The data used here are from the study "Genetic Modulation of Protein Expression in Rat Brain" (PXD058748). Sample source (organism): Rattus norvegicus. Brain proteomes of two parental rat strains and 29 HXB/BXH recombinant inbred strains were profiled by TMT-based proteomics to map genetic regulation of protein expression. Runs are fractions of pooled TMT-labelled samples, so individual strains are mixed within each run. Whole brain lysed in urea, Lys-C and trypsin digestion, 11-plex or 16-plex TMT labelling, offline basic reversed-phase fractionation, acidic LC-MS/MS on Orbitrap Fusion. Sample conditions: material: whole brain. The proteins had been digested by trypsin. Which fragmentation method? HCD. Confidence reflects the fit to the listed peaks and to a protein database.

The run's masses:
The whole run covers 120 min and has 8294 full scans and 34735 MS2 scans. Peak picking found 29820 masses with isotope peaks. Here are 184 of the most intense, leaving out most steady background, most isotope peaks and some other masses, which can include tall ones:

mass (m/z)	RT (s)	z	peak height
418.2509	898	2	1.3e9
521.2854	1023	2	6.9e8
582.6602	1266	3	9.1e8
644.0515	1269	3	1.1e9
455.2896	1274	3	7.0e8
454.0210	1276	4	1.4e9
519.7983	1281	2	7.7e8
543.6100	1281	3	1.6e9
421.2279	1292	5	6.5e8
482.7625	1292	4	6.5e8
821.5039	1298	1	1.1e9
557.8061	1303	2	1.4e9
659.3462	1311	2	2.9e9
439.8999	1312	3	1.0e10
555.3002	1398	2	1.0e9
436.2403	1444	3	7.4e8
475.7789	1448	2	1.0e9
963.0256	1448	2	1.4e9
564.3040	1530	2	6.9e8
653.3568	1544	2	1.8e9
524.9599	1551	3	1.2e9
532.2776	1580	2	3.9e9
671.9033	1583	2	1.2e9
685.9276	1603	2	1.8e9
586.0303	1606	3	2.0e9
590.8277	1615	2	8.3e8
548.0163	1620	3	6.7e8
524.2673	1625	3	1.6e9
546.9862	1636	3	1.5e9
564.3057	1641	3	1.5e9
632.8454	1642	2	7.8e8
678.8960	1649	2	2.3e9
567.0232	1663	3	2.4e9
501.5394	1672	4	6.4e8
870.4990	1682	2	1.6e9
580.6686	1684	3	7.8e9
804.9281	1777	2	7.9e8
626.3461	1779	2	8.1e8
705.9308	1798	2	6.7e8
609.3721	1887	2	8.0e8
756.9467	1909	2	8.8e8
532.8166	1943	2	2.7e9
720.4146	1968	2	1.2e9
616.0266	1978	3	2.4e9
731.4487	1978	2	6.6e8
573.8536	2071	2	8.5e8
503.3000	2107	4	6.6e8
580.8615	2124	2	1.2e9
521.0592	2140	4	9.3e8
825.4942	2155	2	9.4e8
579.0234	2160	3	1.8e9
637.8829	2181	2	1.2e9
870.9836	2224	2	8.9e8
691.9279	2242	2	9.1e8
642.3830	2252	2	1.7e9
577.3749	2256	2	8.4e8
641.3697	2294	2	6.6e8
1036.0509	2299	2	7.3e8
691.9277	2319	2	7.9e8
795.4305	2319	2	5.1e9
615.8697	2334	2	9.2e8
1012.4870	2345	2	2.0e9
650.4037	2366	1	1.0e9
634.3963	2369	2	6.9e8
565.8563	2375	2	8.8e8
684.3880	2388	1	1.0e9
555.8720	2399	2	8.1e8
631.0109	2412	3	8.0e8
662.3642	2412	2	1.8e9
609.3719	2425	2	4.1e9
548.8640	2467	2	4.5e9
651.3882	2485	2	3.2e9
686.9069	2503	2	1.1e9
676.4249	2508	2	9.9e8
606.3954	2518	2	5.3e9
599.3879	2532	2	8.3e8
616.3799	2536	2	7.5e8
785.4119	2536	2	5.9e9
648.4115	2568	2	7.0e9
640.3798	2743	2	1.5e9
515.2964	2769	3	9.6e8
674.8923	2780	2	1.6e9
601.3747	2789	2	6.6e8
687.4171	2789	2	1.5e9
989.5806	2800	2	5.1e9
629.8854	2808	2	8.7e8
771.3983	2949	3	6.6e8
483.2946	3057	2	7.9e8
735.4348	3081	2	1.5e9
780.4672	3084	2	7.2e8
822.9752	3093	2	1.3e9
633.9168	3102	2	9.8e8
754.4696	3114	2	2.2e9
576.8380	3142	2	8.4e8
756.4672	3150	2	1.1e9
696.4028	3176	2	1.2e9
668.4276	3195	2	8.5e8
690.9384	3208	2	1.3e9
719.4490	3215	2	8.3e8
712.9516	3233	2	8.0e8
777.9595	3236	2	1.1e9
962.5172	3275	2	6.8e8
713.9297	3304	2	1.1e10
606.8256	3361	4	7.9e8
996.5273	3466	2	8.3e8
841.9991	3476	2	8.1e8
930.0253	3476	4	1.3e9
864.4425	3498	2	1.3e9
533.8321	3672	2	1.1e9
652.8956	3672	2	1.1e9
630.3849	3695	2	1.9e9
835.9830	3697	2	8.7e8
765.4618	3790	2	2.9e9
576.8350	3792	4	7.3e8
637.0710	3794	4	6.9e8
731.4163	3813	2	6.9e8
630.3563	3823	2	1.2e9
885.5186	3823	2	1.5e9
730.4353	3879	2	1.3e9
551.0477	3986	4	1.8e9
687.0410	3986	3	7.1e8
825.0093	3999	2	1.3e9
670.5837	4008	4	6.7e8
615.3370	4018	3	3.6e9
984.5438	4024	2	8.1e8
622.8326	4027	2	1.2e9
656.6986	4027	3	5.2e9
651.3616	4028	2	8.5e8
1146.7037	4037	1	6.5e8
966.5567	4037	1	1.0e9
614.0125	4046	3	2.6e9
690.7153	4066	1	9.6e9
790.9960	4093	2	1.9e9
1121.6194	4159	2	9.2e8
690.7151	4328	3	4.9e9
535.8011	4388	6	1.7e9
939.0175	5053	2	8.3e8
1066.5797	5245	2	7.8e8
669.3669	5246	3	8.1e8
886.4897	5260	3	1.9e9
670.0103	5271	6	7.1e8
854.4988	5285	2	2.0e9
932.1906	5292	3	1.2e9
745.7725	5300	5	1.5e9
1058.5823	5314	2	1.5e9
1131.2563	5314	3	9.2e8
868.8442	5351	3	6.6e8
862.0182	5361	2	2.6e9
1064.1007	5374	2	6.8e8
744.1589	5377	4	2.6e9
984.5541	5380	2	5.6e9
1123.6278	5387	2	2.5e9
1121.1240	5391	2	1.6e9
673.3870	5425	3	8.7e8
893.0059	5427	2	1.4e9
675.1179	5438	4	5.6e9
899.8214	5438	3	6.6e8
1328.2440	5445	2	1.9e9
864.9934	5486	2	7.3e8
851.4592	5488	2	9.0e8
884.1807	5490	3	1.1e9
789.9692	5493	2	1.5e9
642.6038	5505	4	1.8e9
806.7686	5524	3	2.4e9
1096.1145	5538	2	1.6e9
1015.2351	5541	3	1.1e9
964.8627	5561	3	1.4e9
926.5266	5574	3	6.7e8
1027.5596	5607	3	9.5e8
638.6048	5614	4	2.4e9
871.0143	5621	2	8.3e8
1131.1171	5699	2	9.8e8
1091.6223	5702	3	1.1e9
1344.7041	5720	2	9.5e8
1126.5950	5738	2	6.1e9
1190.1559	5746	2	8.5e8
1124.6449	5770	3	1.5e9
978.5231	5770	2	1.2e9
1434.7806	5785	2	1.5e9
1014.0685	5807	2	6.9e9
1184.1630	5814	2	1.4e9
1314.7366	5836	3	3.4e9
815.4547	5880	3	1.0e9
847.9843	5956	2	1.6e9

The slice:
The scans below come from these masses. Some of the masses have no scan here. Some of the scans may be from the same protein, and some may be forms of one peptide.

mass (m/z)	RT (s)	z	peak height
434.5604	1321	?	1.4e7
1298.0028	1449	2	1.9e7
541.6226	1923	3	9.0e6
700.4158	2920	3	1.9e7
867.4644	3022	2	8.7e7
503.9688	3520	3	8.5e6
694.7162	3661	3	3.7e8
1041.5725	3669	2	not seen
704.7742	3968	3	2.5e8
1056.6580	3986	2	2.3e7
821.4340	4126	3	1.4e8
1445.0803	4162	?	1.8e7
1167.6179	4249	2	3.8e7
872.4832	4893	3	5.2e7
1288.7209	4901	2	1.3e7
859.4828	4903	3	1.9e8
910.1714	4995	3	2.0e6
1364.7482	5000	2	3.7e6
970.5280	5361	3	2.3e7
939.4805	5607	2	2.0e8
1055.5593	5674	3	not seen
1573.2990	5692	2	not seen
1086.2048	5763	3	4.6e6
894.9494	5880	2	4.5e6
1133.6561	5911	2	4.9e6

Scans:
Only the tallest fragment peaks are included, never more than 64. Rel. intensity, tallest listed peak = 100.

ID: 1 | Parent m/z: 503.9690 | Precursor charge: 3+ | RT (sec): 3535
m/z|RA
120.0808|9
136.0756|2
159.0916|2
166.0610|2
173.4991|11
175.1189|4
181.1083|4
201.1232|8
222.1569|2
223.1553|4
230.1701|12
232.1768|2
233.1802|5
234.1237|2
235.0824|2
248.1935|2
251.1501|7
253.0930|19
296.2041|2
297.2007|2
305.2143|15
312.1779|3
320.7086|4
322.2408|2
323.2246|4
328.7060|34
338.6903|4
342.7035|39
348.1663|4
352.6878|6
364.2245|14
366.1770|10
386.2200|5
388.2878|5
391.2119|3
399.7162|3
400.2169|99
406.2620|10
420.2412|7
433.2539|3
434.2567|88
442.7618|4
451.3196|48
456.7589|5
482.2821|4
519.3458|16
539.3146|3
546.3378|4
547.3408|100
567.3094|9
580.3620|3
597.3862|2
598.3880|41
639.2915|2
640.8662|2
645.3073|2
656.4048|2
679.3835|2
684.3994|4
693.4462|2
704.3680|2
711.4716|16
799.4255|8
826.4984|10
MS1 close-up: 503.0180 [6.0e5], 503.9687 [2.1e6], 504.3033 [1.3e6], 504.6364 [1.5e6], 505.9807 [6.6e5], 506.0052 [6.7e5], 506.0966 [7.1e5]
Proposed peptide: [TMTpro]-ELHDLFK[TMTpro] (confident)
Identified fragments:
mz,ion
120.0808,imm F
223.1553,internal LH-CO
251.1501,internal LH
253.0930,internal HD
305.2143,tag ion
342.7035,b3++
366.1770,internal LHD
391.2119,b4-H2O++
400.2169,b4++
406.2620,a1
434.2567,b1
451.3196,y1
456.7589,b5++
482.2821,y5++
519.3458,a2
547.3408,b2
598.3880,y2
656.4048,a3
684.3994,b3
711.4716,y3
799.4255,b4
826.4984,y4

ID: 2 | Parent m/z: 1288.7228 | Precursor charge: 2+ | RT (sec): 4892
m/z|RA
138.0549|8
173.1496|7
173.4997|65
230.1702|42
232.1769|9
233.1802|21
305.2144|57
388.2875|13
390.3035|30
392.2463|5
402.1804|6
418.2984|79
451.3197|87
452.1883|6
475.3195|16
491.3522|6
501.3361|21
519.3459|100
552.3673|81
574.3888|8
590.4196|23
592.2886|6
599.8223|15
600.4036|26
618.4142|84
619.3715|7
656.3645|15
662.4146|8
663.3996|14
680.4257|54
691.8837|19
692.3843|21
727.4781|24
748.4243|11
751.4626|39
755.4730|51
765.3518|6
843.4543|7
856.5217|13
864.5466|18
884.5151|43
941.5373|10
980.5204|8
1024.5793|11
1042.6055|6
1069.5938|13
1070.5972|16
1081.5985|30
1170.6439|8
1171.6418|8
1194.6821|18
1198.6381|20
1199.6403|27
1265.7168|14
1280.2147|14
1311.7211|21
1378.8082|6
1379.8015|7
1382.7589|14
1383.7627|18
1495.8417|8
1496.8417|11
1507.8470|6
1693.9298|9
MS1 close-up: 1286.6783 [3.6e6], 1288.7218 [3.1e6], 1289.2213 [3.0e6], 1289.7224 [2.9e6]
Proposed peptide: [TMTpro]-LTVHEGQELALGC[Carbamidomethyl]LAQTK[TMTpro] (confident)
Identified fragments:
mz,ion
305.2144,tag ion
390.3035,a1
402.1804,internal ALGC[Carbamidomethyl]
418.2984,b1
451.3197,y1
452.1883,internal HEGQ
491.3522,a2
501.3361,b2-H2O
519.3459,b2
552.3673,y2
590.4196,a3
600.4036,b3-H2O
618.4142,b3
656.3645,b9++
662.4146,y3-H2O
663.3996,y3-NH3
680.4257,y3
691.8837,b10++
692.3843,b10++ isotope
727.4781,a4
748.4243,b11++
751.4626,y4
755.4730,b4
856.5217,a5
864.5466,y5
884.5151,b5
941.5373,b6
1024.5793,y6
1069.5938,b7
1070.5972,b7 isotope
1081.5985,y7
1170.6439,a8
1171.6418,a8 isotope
1194.6821,y8
1198.6381,b8
1199.6403,b8 isotope
1265.7168,y9
1280.2147,prec-NH3++
1311.7211,b9
1378.8082,y10
1379.8015,y10 isotope
1382.7589,b10
1383.7627,b10 isotope
1495.8417,b11
1496.8417,b11 isotope
1507.8470,y11

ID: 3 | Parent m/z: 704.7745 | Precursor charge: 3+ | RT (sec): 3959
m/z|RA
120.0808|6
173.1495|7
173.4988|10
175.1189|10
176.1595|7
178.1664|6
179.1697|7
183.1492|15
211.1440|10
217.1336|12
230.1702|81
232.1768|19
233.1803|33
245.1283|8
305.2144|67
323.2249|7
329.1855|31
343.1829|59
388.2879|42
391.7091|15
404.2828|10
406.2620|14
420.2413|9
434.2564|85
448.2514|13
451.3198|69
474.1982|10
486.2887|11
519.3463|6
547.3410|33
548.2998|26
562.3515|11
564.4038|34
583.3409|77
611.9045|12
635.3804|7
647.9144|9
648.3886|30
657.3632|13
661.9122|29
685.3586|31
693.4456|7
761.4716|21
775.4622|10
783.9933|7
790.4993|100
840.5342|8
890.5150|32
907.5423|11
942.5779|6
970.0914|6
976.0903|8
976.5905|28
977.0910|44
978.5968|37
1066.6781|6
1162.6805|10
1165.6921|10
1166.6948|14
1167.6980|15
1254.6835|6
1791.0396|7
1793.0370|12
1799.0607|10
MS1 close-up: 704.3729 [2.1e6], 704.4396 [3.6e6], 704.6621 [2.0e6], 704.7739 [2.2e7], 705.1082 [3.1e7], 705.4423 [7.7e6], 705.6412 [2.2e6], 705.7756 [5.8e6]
Proposed peptide: [TMTpro]-ELTLEK[TMTpro]PELK[TMTpro] (confident)
Identified fragments:
mz,ion
305.2144,tag ion
406.2620,a1
434.2564,b1
451.3198,y1
519.3463,a2
547.3410,b2
564.4038,y2
611.9045,y5++
648.3886,b3
661.9122,b6++
693.4456,y3
761.4716,b4
790.4993,y4
890.5150,b5

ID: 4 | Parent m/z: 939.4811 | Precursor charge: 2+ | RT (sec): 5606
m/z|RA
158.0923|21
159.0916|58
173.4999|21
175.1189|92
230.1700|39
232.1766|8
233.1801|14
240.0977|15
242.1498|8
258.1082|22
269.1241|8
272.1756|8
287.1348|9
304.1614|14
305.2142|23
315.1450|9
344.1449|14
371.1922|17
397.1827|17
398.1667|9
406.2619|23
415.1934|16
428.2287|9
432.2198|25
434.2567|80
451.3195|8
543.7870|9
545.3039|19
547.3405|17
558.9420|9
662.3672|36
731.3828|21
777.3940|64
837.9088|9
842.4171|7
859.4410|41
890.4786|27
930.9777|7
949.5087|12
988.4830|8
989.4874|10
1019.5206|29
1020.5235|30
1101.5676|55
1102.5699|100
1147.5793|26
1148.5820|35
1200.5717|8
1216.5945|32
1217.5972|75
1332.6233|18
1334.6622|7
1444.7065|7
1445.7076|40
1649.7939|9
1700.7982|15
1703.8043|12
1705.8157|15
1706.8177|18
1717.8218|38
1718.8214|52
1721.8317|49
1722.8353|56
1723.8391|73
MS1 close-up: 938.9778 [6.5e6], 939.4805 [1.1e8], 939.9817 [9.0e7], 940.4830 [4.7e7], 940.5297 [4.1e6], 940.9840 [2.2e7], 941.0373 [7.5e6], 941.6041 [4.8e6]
Proposed peptide: [TMTpro]-ELDDLEQWIQER (confident)
Identified fragments:
mz,ion
158.0923,y1-NH3
159.0916,imm W
175.1189,y1
240.0977,internal EQ-H2O
242.1498,internal IQ
258.1082,internal EQ
287.1348,y2-NH3
304.1614,y2
305.2142,tag ion
315.1450,internal QW
344.1449,internal LDD
371.1922,internal LEQ
406.2619,a1
415.1934,y3-NH3
428.2287,internal QWI
432.2198,y3
434.2567,b1
545.3039,y4
547.3405,b2
662.3672,b3
731.3828,y5
777.3940,b4
842.4171,y6-NH3
859.4410,y6
890.4786,b5
988.4830,y7
989.4874,y7 isotope
1019.5206,b6
1020.5235,b6 isotope
1101.5676,y8
1147.5793,b7
1148.5820,b7 isotope
1216.5945,y9
1444.7065,y11

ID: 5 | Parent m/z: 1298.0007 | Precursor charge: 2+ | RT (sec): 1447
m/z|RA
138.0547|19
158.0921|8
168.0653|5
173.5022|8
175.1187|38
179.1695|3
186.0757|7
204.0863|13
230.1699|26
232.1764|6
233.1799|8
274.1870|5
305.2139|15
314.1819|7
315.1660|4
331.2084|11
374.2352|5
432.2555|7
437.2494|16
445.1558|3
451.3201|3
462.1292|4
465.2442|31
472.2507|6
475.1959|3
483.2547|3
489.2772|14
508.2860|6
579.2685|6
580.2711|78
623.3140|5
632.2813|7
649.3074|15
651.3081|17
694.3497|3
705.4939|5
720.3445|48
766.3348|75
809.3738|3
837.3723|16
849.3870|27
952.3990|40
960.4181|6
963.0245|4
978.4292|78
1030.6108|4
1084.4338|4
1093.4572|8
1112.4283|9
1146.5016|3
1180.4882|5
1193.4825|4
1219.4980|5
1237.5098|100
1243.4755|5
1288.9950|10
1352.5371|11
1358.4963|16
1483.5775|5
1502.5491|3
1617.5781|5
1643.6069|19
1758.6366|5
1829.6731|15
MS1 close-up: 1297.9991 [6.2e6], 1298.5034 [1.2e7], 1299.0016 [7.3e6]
Proposed peptide: [TMTpro]-C[Carbamidomethyl]DADADC[Carbamidomethyl]MDGSDEEAC[Carbamidomethyl]GTGVR (confident)
Identified fragments:
mz,ion
158.0921,y1-NH3
175.1187,y1
274.1870,y2
305.2139,tag ion
314.1819,y3-NH3
315.1660,internal GTGV
331.2084,y3
432.2555,y4
437.2494,a1
445.1558,internal DEEA
462.1292,internal DADC[Carbamidomethyl]
465.2442,b1
472.2507,y5-NH3
489.2772,y5
580.2711,b2
623.3140,a3
632.2813,y6-NH3
649.3074,y6
651.3081,b3
720.3445,y7
766.3348,b4
809.3738,a5
837.3723,b5
849.3870,y8
952.3990,b6
960.4181,y9-H2O
978.4292,y9
1084.4338,a7
1093.4572,y10
1112.4283,b7
1180.4882,y11
1219.4980,y12-H2O
1237.5098,y12
1243.4755,b8
1288.9950,prec-H2O++
1352.5371,y13
1358.4963,b9
1483.5775,y14
1502.5491,b11
1617.5781,b12
1643.6069,y15
1758.6366,y16
1829.6731,y17

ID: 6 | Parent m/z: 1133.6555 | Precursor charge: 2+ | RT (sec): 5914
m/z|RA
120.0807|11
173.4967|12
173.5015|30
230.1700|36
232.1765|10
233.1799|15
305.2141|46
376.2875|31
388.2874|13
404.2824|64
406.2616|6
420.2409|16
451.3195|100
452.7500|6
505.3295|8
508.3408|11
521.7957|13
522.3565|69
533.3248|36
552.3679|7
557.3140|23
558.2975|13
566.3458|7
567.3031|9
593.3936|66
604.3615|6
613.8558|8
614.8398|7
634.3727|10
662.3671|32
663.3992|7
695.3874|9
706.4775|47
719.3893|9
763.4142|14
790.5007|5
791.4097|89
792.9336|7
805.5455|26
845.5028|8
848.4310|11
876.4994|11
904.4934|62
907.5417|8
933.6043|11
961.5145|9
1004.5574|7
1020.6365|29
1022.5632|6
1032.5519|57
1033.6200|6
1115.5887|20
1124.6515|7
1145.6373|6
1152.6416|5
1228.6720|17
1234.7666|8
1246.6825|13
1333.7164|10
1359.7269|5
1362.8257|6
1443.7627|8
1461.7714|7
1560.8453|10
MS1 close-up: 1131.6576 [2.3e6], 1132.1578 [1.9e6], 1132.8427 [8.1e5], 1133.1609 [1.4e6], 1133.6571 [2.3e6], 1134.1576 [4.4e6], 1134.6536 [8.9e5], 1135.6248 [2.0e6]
Proposed peptide: [TMTpro]-VEEEIQTLSQVLAAK[TMTpro] (confident)
Identified fragments:
mz,ion
305.2141,tag ion
376.2875,a1
404.2824,b1
451.3195,y1
505.3295,a2
522.3565,y2
533.3248,b2
593.3936,y3
634.3727,a3
662.3671,b3
706.4775,y4
763.4142,a4
791.4097,b4
805.5455,y5
876.4994,a5
904.4934,b5
933.6043,y6
1004.5574,a6
1020.6365,y7
1032.5519,b6
1115.5887,b7-H2O
1124.6515,prec-H2O++
1228.6720,b8-H2O
1234.7666,y9
1246.6825,b8
1333.7164,b9
1362.8257,y10
1443.7627,b10-H2O
1461.7714,b10
1560.8453,b11

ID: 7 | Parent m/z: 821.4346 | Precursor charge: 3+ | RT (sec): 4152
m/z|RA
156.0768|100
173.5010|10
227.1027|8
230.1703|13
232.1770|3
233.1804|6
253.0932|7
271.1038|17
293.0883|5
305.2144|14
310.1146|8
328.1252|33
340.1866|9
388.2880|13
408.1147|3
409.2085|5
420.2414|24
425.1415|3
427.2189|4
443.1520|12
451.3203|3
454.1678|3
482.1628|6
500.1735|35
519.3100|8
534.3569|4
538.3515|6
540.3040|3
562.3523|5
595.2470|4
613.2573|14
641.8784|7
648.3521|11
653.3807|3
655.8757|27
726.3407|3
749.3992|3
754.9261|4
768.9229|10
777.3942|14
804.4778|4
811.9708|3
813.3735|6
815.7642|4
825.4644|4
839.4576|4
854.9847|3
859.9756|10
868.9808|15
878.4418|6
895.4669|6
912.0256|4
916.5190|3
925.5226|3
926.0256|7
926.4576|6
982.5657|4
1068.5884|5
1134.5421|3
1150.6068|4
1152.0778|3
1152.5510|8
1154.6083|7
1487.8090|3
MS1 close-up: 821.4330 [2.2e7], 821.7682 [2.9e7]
Proposed peptide: [TMTpro]-DVEETK[TMTpro]PELSLLGDGDH (confident)
Identified fragments:
mz,ion
156.0768,y1
227.1027,internal PE
253.0932,y2-H2O
271.1038,y2
305.2144,tag ion
310.1146,y3-H2O
328.1252,y3
340.1866,internal PEL
420.2414,b1
425.1415,y4-H2O
427.2189,internal PELS
443.1520,y4
482.1628,y5-H2O
500.1735,y5
519.3100,b2
534.3569,internal TK[TMTpro]
540.3040,internal PELSL
595.2470,y6-H2O
613.2573,y6
648.3521,b3
655.8757,b6++
726.3407,y7
749.3992,a4
768.9229,b8++
777.3942,b4
813.3735,y8
815.7642,prec-NH3+++
825.4644,b9++
859.9756,b10-H2O++
868.9808,b10++
878.4418,b5
916.5190,b11-H2O++
925.5226,b11++
926.0256,b11++ isotope
926.4576,y9
1134.5421,y11-H2O
1152.5510,y11

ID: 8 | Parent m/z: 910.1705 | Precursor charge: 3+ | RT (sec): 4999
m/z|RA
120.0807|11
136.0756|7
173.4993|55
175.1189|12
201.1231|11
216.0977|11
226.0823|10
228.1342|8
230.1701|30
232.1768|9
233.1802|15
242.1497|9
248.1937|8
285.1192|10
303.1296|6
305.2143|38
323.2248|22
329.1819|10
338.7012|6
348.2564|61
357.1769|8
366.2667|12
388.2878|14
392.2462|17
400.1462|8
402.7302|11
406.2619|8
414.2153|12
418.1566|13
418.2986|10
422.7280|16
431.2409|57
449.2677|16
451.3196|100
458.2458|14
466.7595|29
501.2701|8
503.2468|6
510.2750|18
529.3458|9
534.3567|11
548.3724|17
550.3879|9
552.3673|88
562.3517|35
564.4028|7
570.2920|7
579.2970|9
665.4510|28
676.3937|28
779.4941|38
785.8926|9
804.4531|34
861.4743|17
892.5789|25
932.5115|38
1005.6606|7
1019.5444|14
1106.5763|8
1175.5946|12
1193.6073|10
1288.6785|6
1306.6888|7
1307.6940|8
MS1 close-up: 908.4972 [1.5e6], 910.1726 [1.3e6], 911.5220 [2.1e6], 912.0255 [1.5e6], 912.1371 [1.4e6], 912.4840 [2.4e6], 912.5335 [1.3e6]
Proposed peptide: [TMTpro]-SGLNQGASSSLQSSDILNLTK[TMTpro] (confident)
Identified fragments:
mz,ion
201.1231,internal SL
216.0977,internal QS
228.1342,internal LN
242.1497,internal LQ
285.1192,internal QSS-H2O
303.1296,internal QSS
305.2143,tag ion
329.1819,internal SLQ
392.2462,b1
418.1566,internal QSSD
449.2677,b2
451.3196,y1
534.3567,a3
552.3673,y2
562.3517,b3
665.4510,y3
676.3937,b4
779.4941,y4
804.4531,b5
861.4743,b6
892.5789,y5
932.5115,b7
1005.6606,y6
1019.5444,b8
1106.5763,b9
1175.5946,b10-H2O
1193.6073,b10
1288.6785,b11-H2O
1306.6888,b11
1307.6940,b11 isotope

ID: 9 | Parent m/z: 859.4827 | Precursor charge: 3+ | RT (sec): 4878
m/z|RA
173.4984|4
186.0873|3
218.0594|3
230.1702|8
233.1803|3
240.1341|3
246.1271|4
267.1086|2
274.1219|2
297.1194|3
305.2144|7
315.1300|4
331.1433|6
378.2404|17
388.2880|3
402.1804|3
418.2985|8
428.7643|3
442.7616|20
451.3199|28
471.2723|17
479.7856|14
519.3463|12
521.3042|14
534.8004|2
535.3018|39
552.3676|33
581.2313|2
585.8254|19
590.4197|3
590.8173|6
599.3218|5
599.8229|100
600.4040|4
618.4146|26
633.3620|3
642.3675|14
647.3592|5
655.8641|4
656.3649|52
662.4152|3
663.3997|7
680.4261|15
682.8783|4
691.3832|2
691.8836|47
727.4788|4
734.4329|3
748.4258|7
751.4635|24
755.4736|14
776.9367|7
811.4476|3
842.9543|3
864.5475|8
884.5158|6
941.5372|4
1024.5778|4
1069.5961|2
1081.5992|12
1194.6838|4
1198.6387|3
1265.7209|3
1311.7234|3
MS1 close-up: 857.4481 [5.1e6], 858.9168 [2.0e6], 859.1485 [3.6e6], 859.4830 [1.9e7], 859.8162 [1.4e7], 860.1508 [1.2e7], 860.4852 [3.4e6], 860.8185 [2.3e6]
The same neutral mass as scan 2, in a different charge state and at about the same time. Recurring here: that scan's y2, y3, y4, y5, y6, y7, y8 and y9.
Proposed peptide: [TMTpro]-LTVHEGQELALGC[Carbamidomethyl]LAQTK[TMTpro] (confident)
Identified fragments:
mz,ion
186.0873,internal GQ
218.0594,internal GC[Carbamidomethyl]
246.1271,internal C[Carbamidomethyl]L-CO
267.1086,internal HE
274.1219,internal C[Carbamidomethyl]L
297.1194,internal EGQ-H2O
305.2144,tag ion
315.1300,internal EGQ
331.1433,internal LGC[Carbamidomethyl]
378.2404,b4++
402.1804,internal ALGC[Carbamidomethyl]
418.2985,b1
442.7616,b5++
451.3199,y1
471.2723,b6++
519.3463,b2
535.3018,b7++
552.3676,y2
590.4197,a3
590.8173,b8-H2O++
599.8229,b8++
600.4040,b3-H2O
618.4146,b3
633.3620,y9++
647.3592,b9-H2O++
656.3649,b9++
662.4152,y3-H2O
663.3997,y3-NH3
680.4261,y3
682.8783,b10-H2O++
691.8836,b10++
727.4788,a4
734.4329,y4-NH3
748.4258,b11++
751.4635,y4
755.4736,b4
776.9367,b12++
864.5475,y5
884.5158,b5
941.5372,b6
1024.5778,y6
1069.5961,b7
1081.5992,y7
1194.6838,y8
1198.6387,b8
1265.7209,y9
1311.7234,b9

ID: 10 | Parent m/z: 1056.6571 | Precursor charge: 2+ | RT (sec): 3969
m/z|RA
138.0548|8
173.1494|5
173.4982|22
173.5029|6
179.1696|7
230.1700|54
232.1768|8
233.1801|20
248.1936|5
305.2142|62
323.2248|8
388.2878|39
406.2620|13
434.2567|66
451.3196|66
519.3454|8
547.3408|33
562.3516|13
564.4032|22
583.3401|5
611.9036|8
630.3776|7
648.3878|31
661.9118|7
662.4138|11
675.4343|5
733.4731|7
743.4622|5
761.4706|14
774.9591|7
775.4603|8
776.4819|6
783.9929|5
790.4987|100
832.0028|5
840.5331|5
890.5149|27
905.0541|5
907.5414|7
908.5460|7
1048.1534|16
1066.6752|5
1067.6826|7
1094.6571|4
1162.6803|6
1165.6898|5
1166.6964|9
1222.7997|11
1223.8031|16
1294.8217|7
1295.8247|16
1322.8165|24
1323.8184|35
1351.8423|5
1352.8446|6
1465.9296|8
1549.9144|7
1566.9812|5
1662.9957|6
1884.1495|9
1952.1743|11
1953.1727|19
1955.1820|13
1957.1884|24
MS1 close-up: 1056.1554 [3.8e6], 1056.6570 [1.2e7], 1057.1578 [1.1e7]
The same neutral mass as scan 3, at another charge and at about the same time. Shared peaks include that scan's b3, b4, b5, b6++, y1, y2, y4 and y5++.
Proposed peptide: [TMTpro]-ELTLEK[TMTpro]PELK[TMTpro] (confident)
Identified fragments:
mz,ion
305.2142,tag ion
406.2620,a1
434.2567,b1
451.3196,y1
519.3454,a2
547.3408,b2
562.3516,internal EK[TMTpro]
564.4032,y2
611.9036,y5++
630.3776,b3-H2O
648.3878,b3
661.9118,b6++
675.4343,y3-H2O
733.4731,a4
743.4622,b4-H2O
761.4706,b4
774.9591,b8++
775.4603,b8++ isotope
776.4819,internal TLEK[TMTpro]
790.4987,y4
890.5149,b5
1048.1534,prec-NH3++
1222.7997,y5
1223.8031,y5 isotope
1294.8217,a6
1322.8165,b6
1323.8184,b6 isotope
1351.8423,y6
1352.8446,y6 isotope

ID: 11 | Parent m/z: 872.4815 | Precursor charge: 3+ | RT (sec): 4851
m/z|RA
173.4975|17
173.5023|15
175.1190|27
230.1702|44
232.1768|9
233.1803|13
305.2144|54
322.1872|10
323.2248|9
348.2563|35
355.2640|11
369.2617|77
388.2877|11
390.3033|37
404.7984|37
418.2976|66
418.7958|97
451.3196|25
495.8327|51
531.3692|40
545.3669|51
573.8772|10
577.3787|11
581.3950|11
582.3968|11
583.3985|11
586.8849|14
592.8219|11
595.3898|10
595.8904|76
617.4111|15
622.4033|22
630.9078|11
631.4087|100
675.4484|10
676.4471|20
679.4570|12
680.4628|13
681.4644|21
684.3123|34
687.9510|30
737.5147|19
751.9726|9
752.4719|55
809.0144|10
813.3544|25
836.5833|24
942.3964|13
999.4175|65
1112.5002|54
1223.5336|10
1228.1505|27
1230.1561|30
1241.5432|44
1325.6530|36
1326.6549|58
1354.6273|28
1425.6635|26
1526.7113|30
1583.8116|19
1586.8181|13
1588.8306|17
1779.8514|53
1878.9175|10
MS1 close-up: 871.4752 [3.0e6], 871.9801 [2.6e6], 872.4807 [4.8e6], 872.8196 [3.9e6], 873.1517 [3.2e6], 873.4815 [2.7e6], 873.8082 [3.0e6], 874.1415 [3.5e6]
Proposed peptide: [TMTpro]-K[TMTpro]VPGVTAIELGEETC[Carbamidomethyl]TFR (confident)
Identified fragments:
mz,ion
175.1190,y1
305.2144,tag ion
322.1872,y2
369.2617,b1++
418.7958,b2++
495.8327,b4++
545.3669,b5++
586.8849,b6-H2O++
595.8904,b6++
622.4033,b7-H2O++
631.4087,b7++
684.3123,y5
687.9510,b8++
737.5147,b1
752.4719,b9++
809.0144,b10++
813.3544,y6
836.5833,b2
942.3964,y7
999.4175,y8
1112.5002,y9
1223.5336,y10-H2O
1241.5432,y10
1354.6273,y11
1425.6635,y12
1526.7113,y13
1779.8514,y16
1878.9175,y17

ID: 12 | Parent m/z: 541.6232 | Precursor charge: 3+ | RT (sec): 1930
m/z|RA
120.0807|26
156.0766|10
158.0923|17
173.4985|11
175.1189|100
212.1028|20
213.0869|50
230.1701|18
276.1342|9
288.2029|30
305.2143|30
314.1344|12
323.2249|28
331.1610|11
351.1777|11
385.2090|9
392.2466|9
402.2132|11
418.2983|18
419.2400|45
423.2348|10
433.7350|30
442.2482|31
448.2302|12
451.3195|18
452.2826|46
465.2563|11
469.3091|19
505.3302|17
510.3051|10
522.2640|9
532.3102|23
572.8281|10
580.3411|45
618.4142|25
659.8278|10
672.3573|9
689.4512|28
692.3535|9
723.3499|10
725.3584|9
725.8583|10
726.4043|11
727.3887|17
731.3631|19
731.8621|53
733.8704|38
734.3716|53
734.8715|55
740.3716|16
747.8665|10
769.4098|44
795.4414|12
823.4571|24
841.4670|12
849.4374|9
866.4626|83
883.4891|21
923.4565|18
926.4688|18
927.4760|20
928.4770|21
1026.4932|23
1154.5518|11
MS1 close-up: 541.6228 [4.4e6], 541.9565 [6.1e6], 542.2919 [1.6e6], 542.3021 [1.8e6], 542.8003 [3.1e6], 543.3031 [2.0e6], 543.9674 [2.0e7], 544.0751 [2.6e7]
Proposed peptide: [TMTpro]-FQC[Carbamidomethyl]PPNRPFR (confident)
Identified fragments:
mz,ion
120.0807,imm F
158.0923,y1-NH3
175.1189,y1
305.2143,tag ion
385.2090,y6-NH3++
402.2132,y3-NH3
419.2400,y3
433.7350,y7-NH3++
442.2482,y7++
452.2826,b1
465.2563,internal PPNR
522.2640,y8++
580.3411,b2
672.3573,y5-NH3
723.3499,b3-NH3
740.3716,b3
769.4098,y6-NH3
866.4626,y7-NH3
883.4891,y7
1026.4932,y8-NH3
1154.5518,y9-NH3

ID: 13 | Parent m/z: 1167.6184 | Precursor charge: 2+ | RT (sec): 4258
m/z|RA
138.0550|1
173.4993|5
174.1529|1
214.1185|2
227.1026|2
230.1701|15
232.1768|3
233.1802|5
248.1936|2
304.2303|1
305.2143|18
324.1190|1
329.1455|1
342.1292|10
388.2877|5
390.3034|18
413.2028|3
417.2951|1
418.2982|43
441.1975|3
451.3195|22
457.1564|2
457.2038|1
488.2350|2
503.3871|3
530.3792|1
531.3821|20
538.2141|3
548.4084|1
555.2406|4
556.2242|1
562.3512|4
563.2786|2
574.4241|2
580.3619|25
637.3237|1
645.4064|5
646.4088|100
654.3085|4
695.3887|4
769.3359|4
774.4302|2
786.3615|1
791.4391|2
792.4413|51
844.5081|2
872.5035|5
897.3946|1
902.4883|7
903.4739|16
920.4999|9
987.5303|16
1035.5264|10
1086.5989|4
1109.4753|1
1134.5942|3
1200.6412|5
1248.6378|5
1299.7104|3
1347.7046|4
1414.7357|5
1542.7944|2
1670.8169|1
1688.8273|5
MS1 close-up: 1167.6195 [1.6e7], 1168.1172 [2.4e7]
Proposed peptide: [TMTpro]-LLDPEDVNVDQPDEK[TMTpro] (confident)
Identified fragments:
mz,ion
214.1185,internal VN
227.1026,internal PE
305.2143,tag ion
324.1190,internal DPE-H2O
329.1455,internal DVN
342.1292,internal DPE
390.3034,a1
418.2982,b1
441.1975,internal PEDV
451.3195,y1
457.1564,internal DPED
457.2038,internal NVDQ
503.3871,a2
531.3821,b2
555.2406,internal PEDVN
562.3512,y2-H2O
580.3619,y2
646.4088,b3
654.3085,internal PEDVNV
695.3887,y3
774.4302,y4-H2O
792.4413,y4
844.5081,a5
872.5035,b5
902.4883,y5-H2O
903.4739,y5-NH3
920.4999,y5
987.5303,b6
1035.5264,y6
1086.5989,b7
1134.5942,y7
1200.6412,b8
1248.6378,y8
1299.7104,b9
1347.7046,y9
1414.7357,b10
1542.7944,b11
1670.8169,y12-H2O
1688.8273,y12

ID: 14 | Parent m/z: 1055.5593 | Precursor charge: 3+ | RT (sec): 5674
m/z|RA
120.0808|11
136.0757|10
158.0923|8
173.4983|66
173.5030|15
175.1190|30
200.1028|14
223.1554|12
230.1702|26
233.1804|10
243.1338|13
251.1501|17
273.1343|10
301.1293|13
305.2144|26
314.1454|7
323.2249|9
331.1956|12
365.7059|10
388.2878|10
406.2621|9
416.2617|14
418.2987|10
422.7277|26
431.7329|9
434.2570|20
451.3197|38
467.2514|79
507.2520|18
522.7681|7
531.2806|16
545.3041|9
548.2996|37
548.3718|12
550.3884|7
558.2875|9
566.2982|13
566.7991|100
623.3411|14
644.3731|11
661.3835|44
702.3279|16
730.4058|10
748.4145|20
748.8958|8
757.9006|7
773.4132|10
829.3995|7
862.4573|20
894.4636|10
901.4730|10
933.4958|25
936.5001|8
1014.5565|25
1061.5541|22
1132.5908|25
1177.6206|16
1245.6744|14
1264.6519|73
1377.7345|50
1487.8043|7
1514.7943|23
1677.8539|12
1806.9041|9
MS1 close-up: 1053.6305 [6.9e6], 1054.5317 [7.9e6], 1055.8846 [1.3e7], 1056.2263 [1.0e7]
Proposed peptide: [TMTpro]-ENISNAQALLEYHLSYLQEVEQLR (confident)
Identified fragments:
mz,ion
136.0757,imm Y
158.0923,y1-NH3
175.1190,y1
200.1028,internal AQ
223.1554,internal HL-CO
243.1338,internal LE
251.1501,internal HL
273.1343,internal YH-CO
301.1293,internal YH
305.2144,tag ion
314.1454,internal NAQ
406.2621,a1
416.2617,y3
434.2570,b1
545.3041,y4
548.2996,b2
644.3731,y5
661.3835,b3
730.4058,b4-H2O
748.4145,b4
748.8958,y12-H2O++
757.9006,y12++
773.4132,y6
862.4573,b5
894.4636,b13++
901.4730,y7
933.4958,b6
1014.5565,y8
1061.5541,b7
1132.5908,b8
1177.6206,y9
1245.6744,b9
1264.6519,y10
1377.7345,y11
1487.8043,b11
1514.7943,y12
1677.8539,y13
1806.9041,y14

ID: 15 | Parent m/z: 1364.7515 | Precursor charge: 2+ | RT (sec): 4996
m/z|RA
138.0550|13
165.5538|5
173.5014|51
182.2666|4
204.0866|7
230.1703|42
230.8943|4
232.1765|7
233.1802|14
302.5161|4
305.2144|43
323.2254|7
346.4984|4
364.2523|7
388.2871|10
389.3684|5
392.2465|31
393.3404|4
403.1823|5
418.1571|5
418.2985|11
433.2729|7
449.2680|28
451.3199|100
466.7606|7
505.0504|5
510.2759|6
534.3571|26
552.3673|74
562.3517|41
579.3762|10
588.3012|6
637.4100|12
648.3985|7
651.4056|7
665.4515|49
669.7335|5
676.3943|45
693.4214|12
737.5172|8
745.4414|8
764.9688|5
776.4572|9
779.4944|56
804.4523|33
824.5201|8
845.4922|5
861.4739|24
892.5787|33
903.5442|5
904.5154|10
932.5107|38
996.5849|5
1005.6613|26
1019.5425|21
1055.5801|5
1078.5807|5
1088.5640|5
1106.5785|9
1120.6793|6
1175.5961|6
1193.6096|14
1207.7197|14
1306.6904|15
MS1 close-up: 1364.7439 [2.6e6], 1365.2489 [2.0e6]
Same neutral mass as scan 8, in a different charge state and at about the same time. The peaks in common include that scan's b10, b11, y1, y2, y3, y4, y5 and y6.
Proposed peptide: [TMTpro]-SGLNQGASSSLQSSDILNLTK[TMTpro] (confident)
Identified fragments:
mz,ion
305.2144,tag ion
364.2523,a1
392.2465,b1
403.1823,internal SSDI
418.1571,internal QSSD
449.2680,b2
451.3199,y1
534.3571,a3
552.3673,y2
562.3517,b3
648.3985,a4
665.4515,y3
676.3943,b4
776.4572,a5
779.4944,y4
804.4523,b5
861.4739,b6
892.5787,y5
904.5154,a7
932.5107,b7
1005.6613,y6
1019.5425,b8
1078.5807,a9
1088.5640,b9-H2O
1106.5785,b9
1120.6793,y7
1175.5961,b10-H2O
1193.6096,b10
1207.7197,y8
1306.6904,b11

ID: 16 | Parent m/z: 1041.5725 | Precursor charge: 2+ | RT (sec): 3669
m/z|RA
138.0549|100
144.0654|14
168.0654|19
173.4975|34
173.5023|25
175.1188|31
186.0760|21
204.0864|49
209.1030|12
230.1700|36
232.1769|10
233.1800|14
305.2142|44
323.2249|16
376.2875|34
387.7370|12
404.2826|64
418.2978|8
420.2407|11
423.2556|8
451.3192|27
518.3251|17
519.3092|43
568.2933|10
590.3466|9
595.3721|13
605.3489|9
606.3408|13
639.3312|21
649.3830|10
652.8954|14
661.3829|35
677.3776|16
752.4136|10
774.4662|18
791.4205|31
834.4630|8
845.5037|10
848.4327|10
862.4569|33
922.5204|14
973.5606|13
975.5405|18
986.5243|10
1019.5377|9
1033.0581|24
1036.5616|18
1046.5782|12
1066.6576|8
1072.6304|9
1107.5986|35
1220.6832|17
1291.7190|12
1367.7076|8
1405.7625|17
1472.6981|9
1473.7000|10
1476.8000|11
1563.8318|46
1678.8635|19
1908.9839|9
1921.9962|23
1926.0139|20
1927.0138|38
Proposed peptide: [TMTpro]-VDSANALANGLIAGGHAAR (confident)
Identified fragments:
mz,ion
175.1188,y1
209.1030,internal HA
305.2142,tag ion
376.2875,a1
404.2826,b1
519.3092,b2
568.2933,y6
606.3408,b3
639.3312,y7
649.3830,a4
677.3776,b4
752.4136,y8
791.4205,b5
834.4630,a6
862.4569,b6
922.5204,y10
975.5405,b7
1019.5377,y11-NH3
1033.0581,prec-NH3++
1036.5616,y11
1046.5782,b8
1107.5986,y12
1220.6832,y13
1291.7190,y14
1405.7625,y15
1476.8000,y16
1563.8318,y17
1678.8635,y18

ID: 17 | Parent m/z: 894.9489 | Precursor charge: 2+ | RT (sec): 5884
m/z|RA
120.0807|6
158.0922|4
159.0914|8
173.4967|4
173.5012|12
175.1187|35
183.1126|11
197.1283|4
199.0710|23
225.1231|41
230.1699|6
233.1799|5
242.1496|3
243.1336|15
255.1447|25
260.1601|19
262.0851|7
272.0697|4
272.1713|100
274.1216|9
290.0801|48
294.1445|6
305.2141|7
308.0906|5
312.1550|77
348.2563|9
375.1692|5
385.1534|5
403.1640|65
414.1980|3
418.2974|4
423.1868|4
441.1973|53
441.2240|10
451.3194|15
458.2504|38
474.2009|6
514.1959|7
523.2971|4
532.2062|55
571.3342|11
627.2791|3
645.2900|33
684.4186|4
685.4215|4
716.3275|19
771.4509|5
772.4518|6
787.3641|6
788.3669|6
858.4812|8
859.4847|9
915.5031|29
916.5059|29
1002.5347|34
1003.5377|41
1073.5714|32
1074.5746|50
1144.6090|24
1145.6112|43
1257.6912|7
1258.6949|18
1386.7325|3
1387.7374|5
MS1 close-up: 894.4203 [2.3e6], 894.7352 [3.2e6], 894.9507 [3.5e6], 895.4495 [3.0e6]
Proposed peptide: [Acetyl]-SLC[Carbamidomethyl]ELAASGSSLLWPR (confident)
Identified fragments:
mz,ion
158.0922,y1-NH3
159.0914,imm W
175.1187,y1
225.1231,b2-H2O
243.1336,b2
255.1447,y2-NH3
262.0851,internal C[Carbamidomethyl]E-CO
272.0697,internal C[Carbamidomethyl]E-H2O
272.1713,y2
274.1216,internal LC[Carbamidomethyl]
290.0801,internal C[Carbamidomethyl]E
375.1692,a3
385.1534,b3-H2O
403.1640,b3
441.2240,y3-NH3
458.2504,y3
474.2009,internal C[Carbamidomethyl]ELA
514.1959,b4-H2O
532.2062,b4
571.3342,y4
627.2791,b5-H2O
645.2900,b5
684.4186,y5
716.3275,b6
771.4509,y6
787.3641,b7
858.4812,y7
915.5031,y8
916.5059,y8 isotope
1002.5347,y9
1003.5377,y9 isotope
1073.5714,y10
1144.6090,y11
1257.6912,y12
1386.7325,y13
1387.7374,y13 isotope

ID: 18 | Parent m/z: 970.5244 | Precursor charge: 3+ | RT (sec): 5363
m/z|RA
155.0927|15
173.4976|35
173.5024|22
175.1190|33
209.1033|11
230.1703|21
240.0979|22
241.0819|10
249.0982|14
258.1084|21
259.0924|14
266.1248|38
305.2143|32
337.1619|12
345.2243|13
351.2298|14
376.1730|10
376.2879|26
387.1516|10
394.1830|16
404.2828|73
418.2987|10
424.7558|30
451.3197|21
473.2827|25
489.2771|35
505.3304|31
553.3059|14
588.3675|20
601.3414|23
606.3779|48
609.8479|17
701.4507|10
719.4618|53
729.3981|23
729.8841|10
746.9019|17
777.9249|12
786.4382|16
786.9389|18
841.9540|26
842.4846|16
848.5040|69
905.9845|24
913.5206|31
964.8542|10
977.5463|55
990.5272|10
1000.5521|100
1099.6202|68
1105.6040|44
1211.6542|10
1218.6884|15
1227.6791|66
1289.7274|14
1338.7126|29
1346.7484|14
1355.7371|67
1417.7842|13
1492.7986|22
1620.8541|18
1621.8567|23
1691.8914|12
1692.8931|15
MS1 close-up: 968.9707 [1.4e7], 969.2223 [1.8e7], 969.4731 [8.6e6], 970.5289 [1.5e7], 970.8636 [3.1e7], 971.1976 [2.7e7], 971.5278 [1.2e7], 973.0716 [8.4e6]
Proposed peptide: [TMTpro]-VTTLEEQLAGAHQQVSALQQGAGIR (confident)
Identified fragments:
mz,ion
175.1190,y1
209.1033,internal AH
240.0979,internal EQ-H2O
241.0819,internal EE-H2O
258.1084,internal EQ
259.0924,internal EE
266.1248,internal HQ
305.2143,tag ion
337.1619,internal AHQ
345.2243,y3
376.2879,a1
387.1516,internal EEQ
394.1830,internal HQQ
404.2828,b1
473.2827,y5
505.3304,b2
588.3675,b3-H2O
601.3414,y6
606.3779,b3
701.4507,b4-H2O
719.4618,b4
729.3981,y7
746.9019,y14++
777.9249,b12++
841.9540,b13++
842.4846,y8
848.5040,b5
905.9845,b14++
913.5206,y9
964.8542,prec-NH3+++
977.5463,b6
990.5272,b16-NH3++
1000.5521,y10
1099.6202,y11
1105.6040,b7
1218.6884,b8
1227.6791,y12
1289.7274,b9
1338.7126,y13-NH3
1346.7484,b10
1355.7371,y13
1417.7842,b11
1492.7986,y14
1620.8541,y16
1621.8567,y16 isotope
1691.8914,y17
1692.8931,y17 isotope

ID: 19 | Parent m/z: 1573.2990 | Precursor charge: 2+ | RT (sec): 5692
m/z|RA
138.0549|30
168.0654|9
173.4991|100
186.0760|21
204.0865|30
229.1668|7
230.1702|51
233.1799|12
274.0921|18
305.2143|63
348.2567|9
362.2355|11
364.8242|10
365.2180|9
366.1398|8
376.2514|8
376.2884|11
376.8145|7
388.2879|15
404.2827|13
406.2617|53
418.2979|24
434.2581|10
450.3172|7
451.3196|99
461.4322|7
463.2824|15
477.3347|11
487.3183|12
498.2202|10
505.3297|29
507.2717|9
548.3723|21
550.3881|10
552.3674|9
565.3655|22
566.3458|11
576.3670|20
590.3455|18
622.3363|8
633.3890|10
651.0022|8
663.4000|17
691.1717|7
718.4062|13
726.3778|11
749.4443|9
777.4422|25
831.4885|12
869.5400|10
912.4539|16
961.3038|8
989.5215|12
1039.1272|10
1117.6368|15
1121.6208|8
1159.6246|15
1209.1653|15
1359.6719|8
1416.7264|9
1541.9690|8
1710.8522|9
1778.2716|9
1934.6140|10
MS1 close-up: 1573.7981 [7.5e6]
Proposed peptide: [TMTpro]-TGLSNPDGLAVDWVGGNLYWC[Carbamidomethyl]DK[TMTpro] (confident)
Identified fragments:
mz,ion
305.2143,tag ion
406.2617,b1
451.3196,y1
463.2824,b2
548.3723,a3
566.3458,y2
576.3670,b3
663.4000,b4
726.3778,y3
749.4443,a5
777.4422,b5
912.4539,y4
989.5215,b7
1159.6246,b9
1359.6719,y8

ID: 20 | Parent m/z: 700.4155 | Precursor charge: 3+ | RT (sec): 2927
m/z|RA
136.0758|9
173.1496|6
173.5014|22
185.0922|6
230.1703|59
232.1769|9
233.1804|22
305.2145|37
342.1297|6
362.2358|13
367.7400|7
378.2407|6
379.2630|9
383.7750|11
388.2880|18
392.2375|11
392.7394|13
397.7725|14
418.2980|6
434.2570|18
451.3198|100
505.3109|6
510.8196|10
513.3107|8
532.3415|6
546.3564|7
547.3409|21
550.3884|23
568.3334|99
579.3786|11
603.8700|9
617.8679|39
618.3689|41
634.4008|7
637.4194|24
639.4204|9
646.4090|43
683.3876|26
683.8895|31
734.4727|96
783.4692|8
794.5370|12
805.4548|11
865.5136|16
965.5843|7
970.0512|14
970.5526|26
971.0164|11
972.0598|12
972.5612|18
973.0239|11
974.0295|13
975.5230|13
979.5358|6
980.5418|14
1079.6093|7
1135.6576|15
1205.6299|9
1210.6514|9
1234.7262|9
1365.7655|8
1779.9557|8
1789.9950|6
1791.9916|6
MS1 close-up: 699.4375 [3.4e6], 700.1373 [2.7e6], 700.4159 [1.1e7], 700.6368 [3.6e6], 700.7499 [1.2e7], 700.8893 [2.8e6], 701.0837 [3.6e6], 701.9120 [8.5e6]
Proposed peptide: [TMTpro]-GK[TMTpro]PEDVMPSVK[TMTpro] (confident)
Identified fragments:
mz,ion
185.0922,internal PS
305.2145,tag ion
342.1297,internal PED
362.2358,b1
367.7400,y4++
397.7725,b2++
451.3198,y1
510.8196,b4++
550.3884,y2
568.3334,b5++
617.8679,b6++
618.3689,b6++ isotope
637.4194,y3
683.3876,b7++
683.8895,b7++ isotope
734.4727,y4
794.5370,b2
865.5136,y5
1079.6093,y7
1135.6576,b5
1234.7262,b6
1365.7655,b7

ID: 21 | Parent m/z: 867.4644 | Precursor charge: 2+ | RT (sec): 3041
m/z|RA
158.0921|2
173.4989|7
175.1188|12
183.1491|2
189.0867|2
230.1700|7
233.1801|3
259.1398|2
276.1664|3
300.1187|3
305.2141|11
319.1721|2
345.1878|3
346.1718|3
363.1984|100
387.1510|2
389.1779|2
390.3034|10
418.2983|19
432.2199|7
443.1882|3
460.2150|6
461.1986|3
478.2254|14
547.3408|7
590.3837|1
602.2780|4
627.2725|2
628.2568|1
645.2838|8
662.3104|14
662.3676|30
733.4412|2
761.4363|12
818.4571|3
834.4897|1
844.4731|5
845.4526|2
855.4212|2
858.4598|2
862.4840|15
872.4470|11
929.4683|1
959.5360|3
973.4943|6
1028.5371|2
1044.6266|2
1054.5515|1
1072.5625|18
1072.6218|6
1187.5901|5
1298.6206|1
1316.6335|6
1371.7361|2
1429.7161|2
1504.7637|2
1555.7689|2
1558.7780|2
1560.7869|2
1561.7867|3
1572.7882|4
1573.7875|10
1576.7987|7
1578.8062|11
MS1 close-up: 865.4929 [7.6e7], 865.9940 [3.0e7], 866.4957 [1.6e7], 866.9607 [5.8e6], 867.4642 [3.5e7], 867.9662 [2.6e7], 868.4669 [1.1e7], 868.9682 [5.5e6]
Proposed peptide: [TMTpro]-IEDVTPIPSDSTR (confident)
Identified fragments:
mz,ion
158.0921,y1-NH3
175.1188,y1
189.0867,internal ST
259.1398,y2-NH3
276.1664,y2
300.1187,internal PSD
305.2141,tag ion
345.1878,y3-H2O
346.1718,y3-NH3
363.1984,y3
387.1510,internal PSDS
390.3034,a1
418.2983,b1
460.2150,y4-H2O
461.1986,y4-NH3
478.2254,y4
547.3408,b2
645.2838,y6-NH3
662.3104,y6
662.3676,b3
733.4412,a4
761.4363,b4
834.4897,a5
844.4731,b5-H2O
855.4212,y8-NH3
858.4598,prec-H2O++
862.4840,b5
872.4470,y8
959.5360,b6
973.4943,y9
1044.6266,a7
1054.5515,y10-H2O
1072.5625,y10
1072.6218,b7
1187.5901,y11
1298.6206,y12-H2O
1316.6335,y12
1371.7361,b10

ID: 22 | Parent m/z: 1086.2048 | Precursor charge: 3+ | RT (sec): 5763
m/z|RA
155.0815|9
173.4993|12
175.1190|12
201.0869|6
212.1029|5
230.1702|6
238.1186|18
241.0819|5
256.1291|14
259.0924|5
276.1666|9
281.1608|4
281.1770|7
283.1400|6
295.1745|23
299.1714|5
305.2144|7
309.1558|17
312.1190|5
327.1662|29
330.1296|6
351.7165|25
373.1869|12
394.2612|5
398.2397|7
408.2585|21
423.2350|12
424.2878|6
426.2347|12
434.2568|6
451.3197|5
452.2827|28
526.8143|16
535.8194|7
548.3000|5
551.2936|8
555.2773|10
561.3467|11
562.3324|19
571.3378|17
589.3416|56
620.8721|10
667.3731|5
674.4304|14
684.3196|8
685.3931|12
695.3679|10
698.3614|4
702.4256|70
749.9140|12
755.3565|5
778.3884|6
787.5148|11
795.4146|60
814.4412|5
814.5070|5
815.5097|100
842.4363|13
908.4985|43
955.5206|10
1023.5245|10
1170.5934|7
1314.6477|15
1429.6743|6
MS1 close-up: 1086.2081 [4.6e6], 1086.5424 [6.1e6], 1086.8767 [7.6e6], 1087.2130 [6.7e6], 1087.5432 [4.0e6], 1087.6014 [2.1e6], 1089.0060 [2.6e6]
Proposed peptide: [TMTpro]-FHLLPGTAVEEAEEDGSFDLPFQFTR (confident)
Identified fragments:
mz,ion
155.0815,internal PG
175.1190,y1
201.0869,internal EA
238.1186,internal PGT-H2O
241.0819,internal EE-H2O
256.1291,internal PGT
259.0924,internal EE
276.1666,y2
295.1745,b2++
305.2144,tag ion
312.1190,internal EEA-H2O
327.1662,internal PGTA
330.1296,internal EEA
351.7165,b3++
373.1869,internal PFQ
408.2585,b4++
423.2350,y3
424.2878,a1
426.2347,internal PGTAV
452.2827,b1
526.8143,b7-H2O++
535.8194,b7++
551.2936,y4
555.2773,internal PGTAVE
561.3467,a2
562.3324,b8-H2O++
571.3378,b8++
589.3416,b2
620.8721,b9++
674.4304,a3
685.3931,b10++
698.3614,y5
702.4256,b3
749.9140,b11++
778.3884,y6-NH3
787.5148,a4
795.4146,y6
815.5097,b4
908.4985,y7
1023.5245,y8
1170.5934,y9
1314.6477,y11
1429.6743,y12

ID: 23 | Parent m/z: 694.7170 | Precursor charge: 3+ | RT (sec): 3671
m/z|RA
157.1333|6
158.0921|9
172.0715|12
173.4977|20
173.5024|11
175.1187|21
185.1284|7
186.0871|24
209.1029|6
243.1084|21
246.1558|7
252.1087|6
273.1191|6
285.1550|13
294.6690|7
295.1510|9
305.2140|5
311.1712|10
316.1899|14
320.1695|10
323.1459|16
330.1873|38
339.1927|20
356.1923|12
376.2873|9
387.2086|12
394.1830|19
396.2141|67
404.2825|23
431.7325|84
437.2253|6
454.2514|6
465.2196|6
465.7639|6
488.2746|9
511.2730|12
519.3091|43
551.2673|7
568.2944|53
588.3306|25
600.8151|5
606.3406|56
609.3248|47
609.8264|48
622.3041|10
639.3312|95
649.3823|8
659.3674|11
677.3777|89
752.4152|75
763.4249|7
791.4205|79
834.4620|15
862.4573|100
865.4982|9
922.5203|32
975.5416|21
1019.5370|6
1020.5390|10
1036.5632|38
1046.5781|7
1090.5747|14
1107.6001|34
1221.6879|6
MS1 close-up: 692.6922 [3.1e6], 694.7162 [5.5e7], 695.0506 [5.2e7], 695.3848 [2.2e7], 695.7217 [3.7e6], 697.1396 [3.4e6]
The same neutral mass as scan 16, at another charge and at about the same time. The peaks in common include that scan's b8, y1, y6, y7, y8, y10, y11 and y12.
Proposed peptide: [TMTpro]-VDSANALANGLIAGGHAAR (confident)
Identified fragments:
mz,ion
157.1333,internal AL-CO
158.0921,y1-NH3
172.0715,internal NG
175.1187,y1
185.1284,internal AL
186.0871,internal AN
209.1029,internal HA
243.1084,internal ANG
246.1558,y2
252.1087,internal GGH
273.1191,internal SAN
285.1550,internal NGL
305.2140,tag ion
320.1695,y7++
323.1459,internal AGGH
356.1923,internal LANG
376.2873,a1
404.2825,b1
437.2253,y4-NH3
454.2514,y4
511.2730,y5
519.3091,b2
551.2673,y6-NH3
568.2944,y6
588.3306,b3-H2O
606.3406,b3
622.3041,y7-NH3
639.3312,y7
649.3823,a4
659.3674,b4-H2O
677.3777,b4
752.4152,y8
763.4249,a5
791.4205,b5
834.4620,a6
862.4573,b6
865.4982,y9
922.5203,y10
975.5416,b7
1019.5370,y11-NH3
1036.5632,y11
1046.5781,b8
1090.5747,y12-NH3
1107.6001,y12

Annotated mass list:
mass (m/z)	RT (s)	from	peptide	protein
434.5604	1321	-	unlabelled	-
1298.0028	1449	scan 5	[TMTpro]-C[Carbamidomethyl]DADADC[Carbamidomethyl]MDGSDEEAC[Carbamidomethyl]GTGVR	Lrp1
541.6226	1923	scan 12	[TMTpro]-FQC[Carbamidomethyl]PPNRPFR	Lrp1
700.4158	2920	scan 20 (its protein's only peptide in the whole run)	[TMTpro]-GK[TMTpro]PEDVMPSVK[TMTpro]	Ubfd1 (rests on one peptide)
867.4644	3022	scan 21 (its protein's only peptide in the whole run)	[TMTpro]-IEDVTPIPSDSTR	Rps14 (rests on one peptide)
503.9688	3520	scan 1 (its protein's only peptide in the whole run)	[TMTpro]-ELHDLFK[TMTpro]	Ufsp2 (rests on one peptide)
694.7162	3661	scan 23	[TMTpro]-VDSANALANGLIAGGHAAR	Sptbn2
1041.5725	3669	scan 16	[TMTpro]-VDSANALANGLIAGGHAAR	Sptbn2
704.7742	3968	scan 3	[TMTpro]-ELTLEK[TMTpro]PELK[TMTpro]	Sptbn2
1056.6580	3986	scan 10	[TMTpro]-ELTLEK[TMTpro]PELK[TMTpro]	Sptbn2
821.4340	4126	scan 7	[TMTpro]-DVEETK[TMTpro]PELSLLGDGDH	Iah1
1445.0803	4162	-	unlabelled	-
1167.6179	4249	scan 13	[TMTpro]-LLDPEDVNVDQPDEK[TMTpro]	Sptbn2
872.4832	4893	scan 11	[TMTpro]-K[TMTpro]VPGVTAIELGEETC[Carbamidomethyl]TFR	Fxr2
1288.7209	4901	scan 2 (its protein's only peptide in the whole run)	[TMTpro]-LTVHEGQELALGC[Carbamidomethyl]LAQTK[TMTpro]	Igsf8 (rests on one peptide)
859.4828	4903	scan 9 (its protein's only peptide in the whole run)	[TMTpro]-LTVHEGQELALGC[Carbamidomethyl]LAQTK[TMTpro]	Igsf8 (rests on one peptide)
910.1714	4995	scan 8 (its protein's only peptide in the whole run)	[TMTpro]-SGLNQGASSSLQSSDILNLTK[TMTpro]	Hectd1 (rests on one peptide)
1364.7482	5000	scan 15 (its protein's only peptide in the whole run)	[TMTpro]-SGLNQGASSSLQSSDILNLTK[TMTpro]	Hectd1 (rests on one peptide)
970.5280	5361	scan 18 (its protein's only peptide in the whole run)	[TMTpro]-VTTLEEQLAGAHQQVSALQQGAGIR	Ppfia4 (rests on one peptide)
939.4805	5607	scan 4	[TMTpro]-ELDDLEQWIQER	Sptbn2
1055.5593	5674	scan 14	[TMTpro]-ENISNAQALLEYHLSYLQEVEQLR	Fxr2
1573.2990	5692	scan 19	[TMTpro]-TGLSNPDGLAVDWVGGNLYWC[Carbamidomethyl]DK[TMTpro]	Lrp1
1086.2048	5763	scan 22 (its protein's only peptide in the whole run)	[TMTpro]-FHLLPGTAVEEAEEDGSFDLPFQFTR	Cdc42ep2 (rests on one peptide)
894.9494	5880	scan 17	[Acetyl]-SLC[Carbamidomethyl]ELAASGSSLLWPR	Iah1
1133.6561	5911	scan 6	[TMTpro]-VEEEIQTLSQVLAAK[TMTpro]	Tpd52

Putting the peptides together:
- Scans 3, 4, 10, 13, 16 and 23: 4 peptides of Spectrin beta chain, non-erythrocytic 2 (Sptbn2, Q9QWN8). These scans cover residues 253-267, 1342-1351, 1702-1713 and 1751-1769 of its 2388 residues.
- Scans 5, 12 and 19: 3 peptides of Prolow-density lipoprotein receptor-related protein 1 (Lrp1, G3V928). These scans cover residues 3100-3122, 3633-3653 and 3694-3703 of its 4545 residues.
- Scans 7 and 17: 2 peptides of Isoamyl acetate-hydrolyzing esterase 1 homolog (Iah1, Q711G3). These scans cover residues 2-17 and 233-249 of its 249 residues.
- Scans 11 and 14: 2 peptides of FMR1 autosomal homolog 2 (Fxr2, A0A8J8YNR6). These scans cover residues 330-347 and 426-449 of its 749 residues.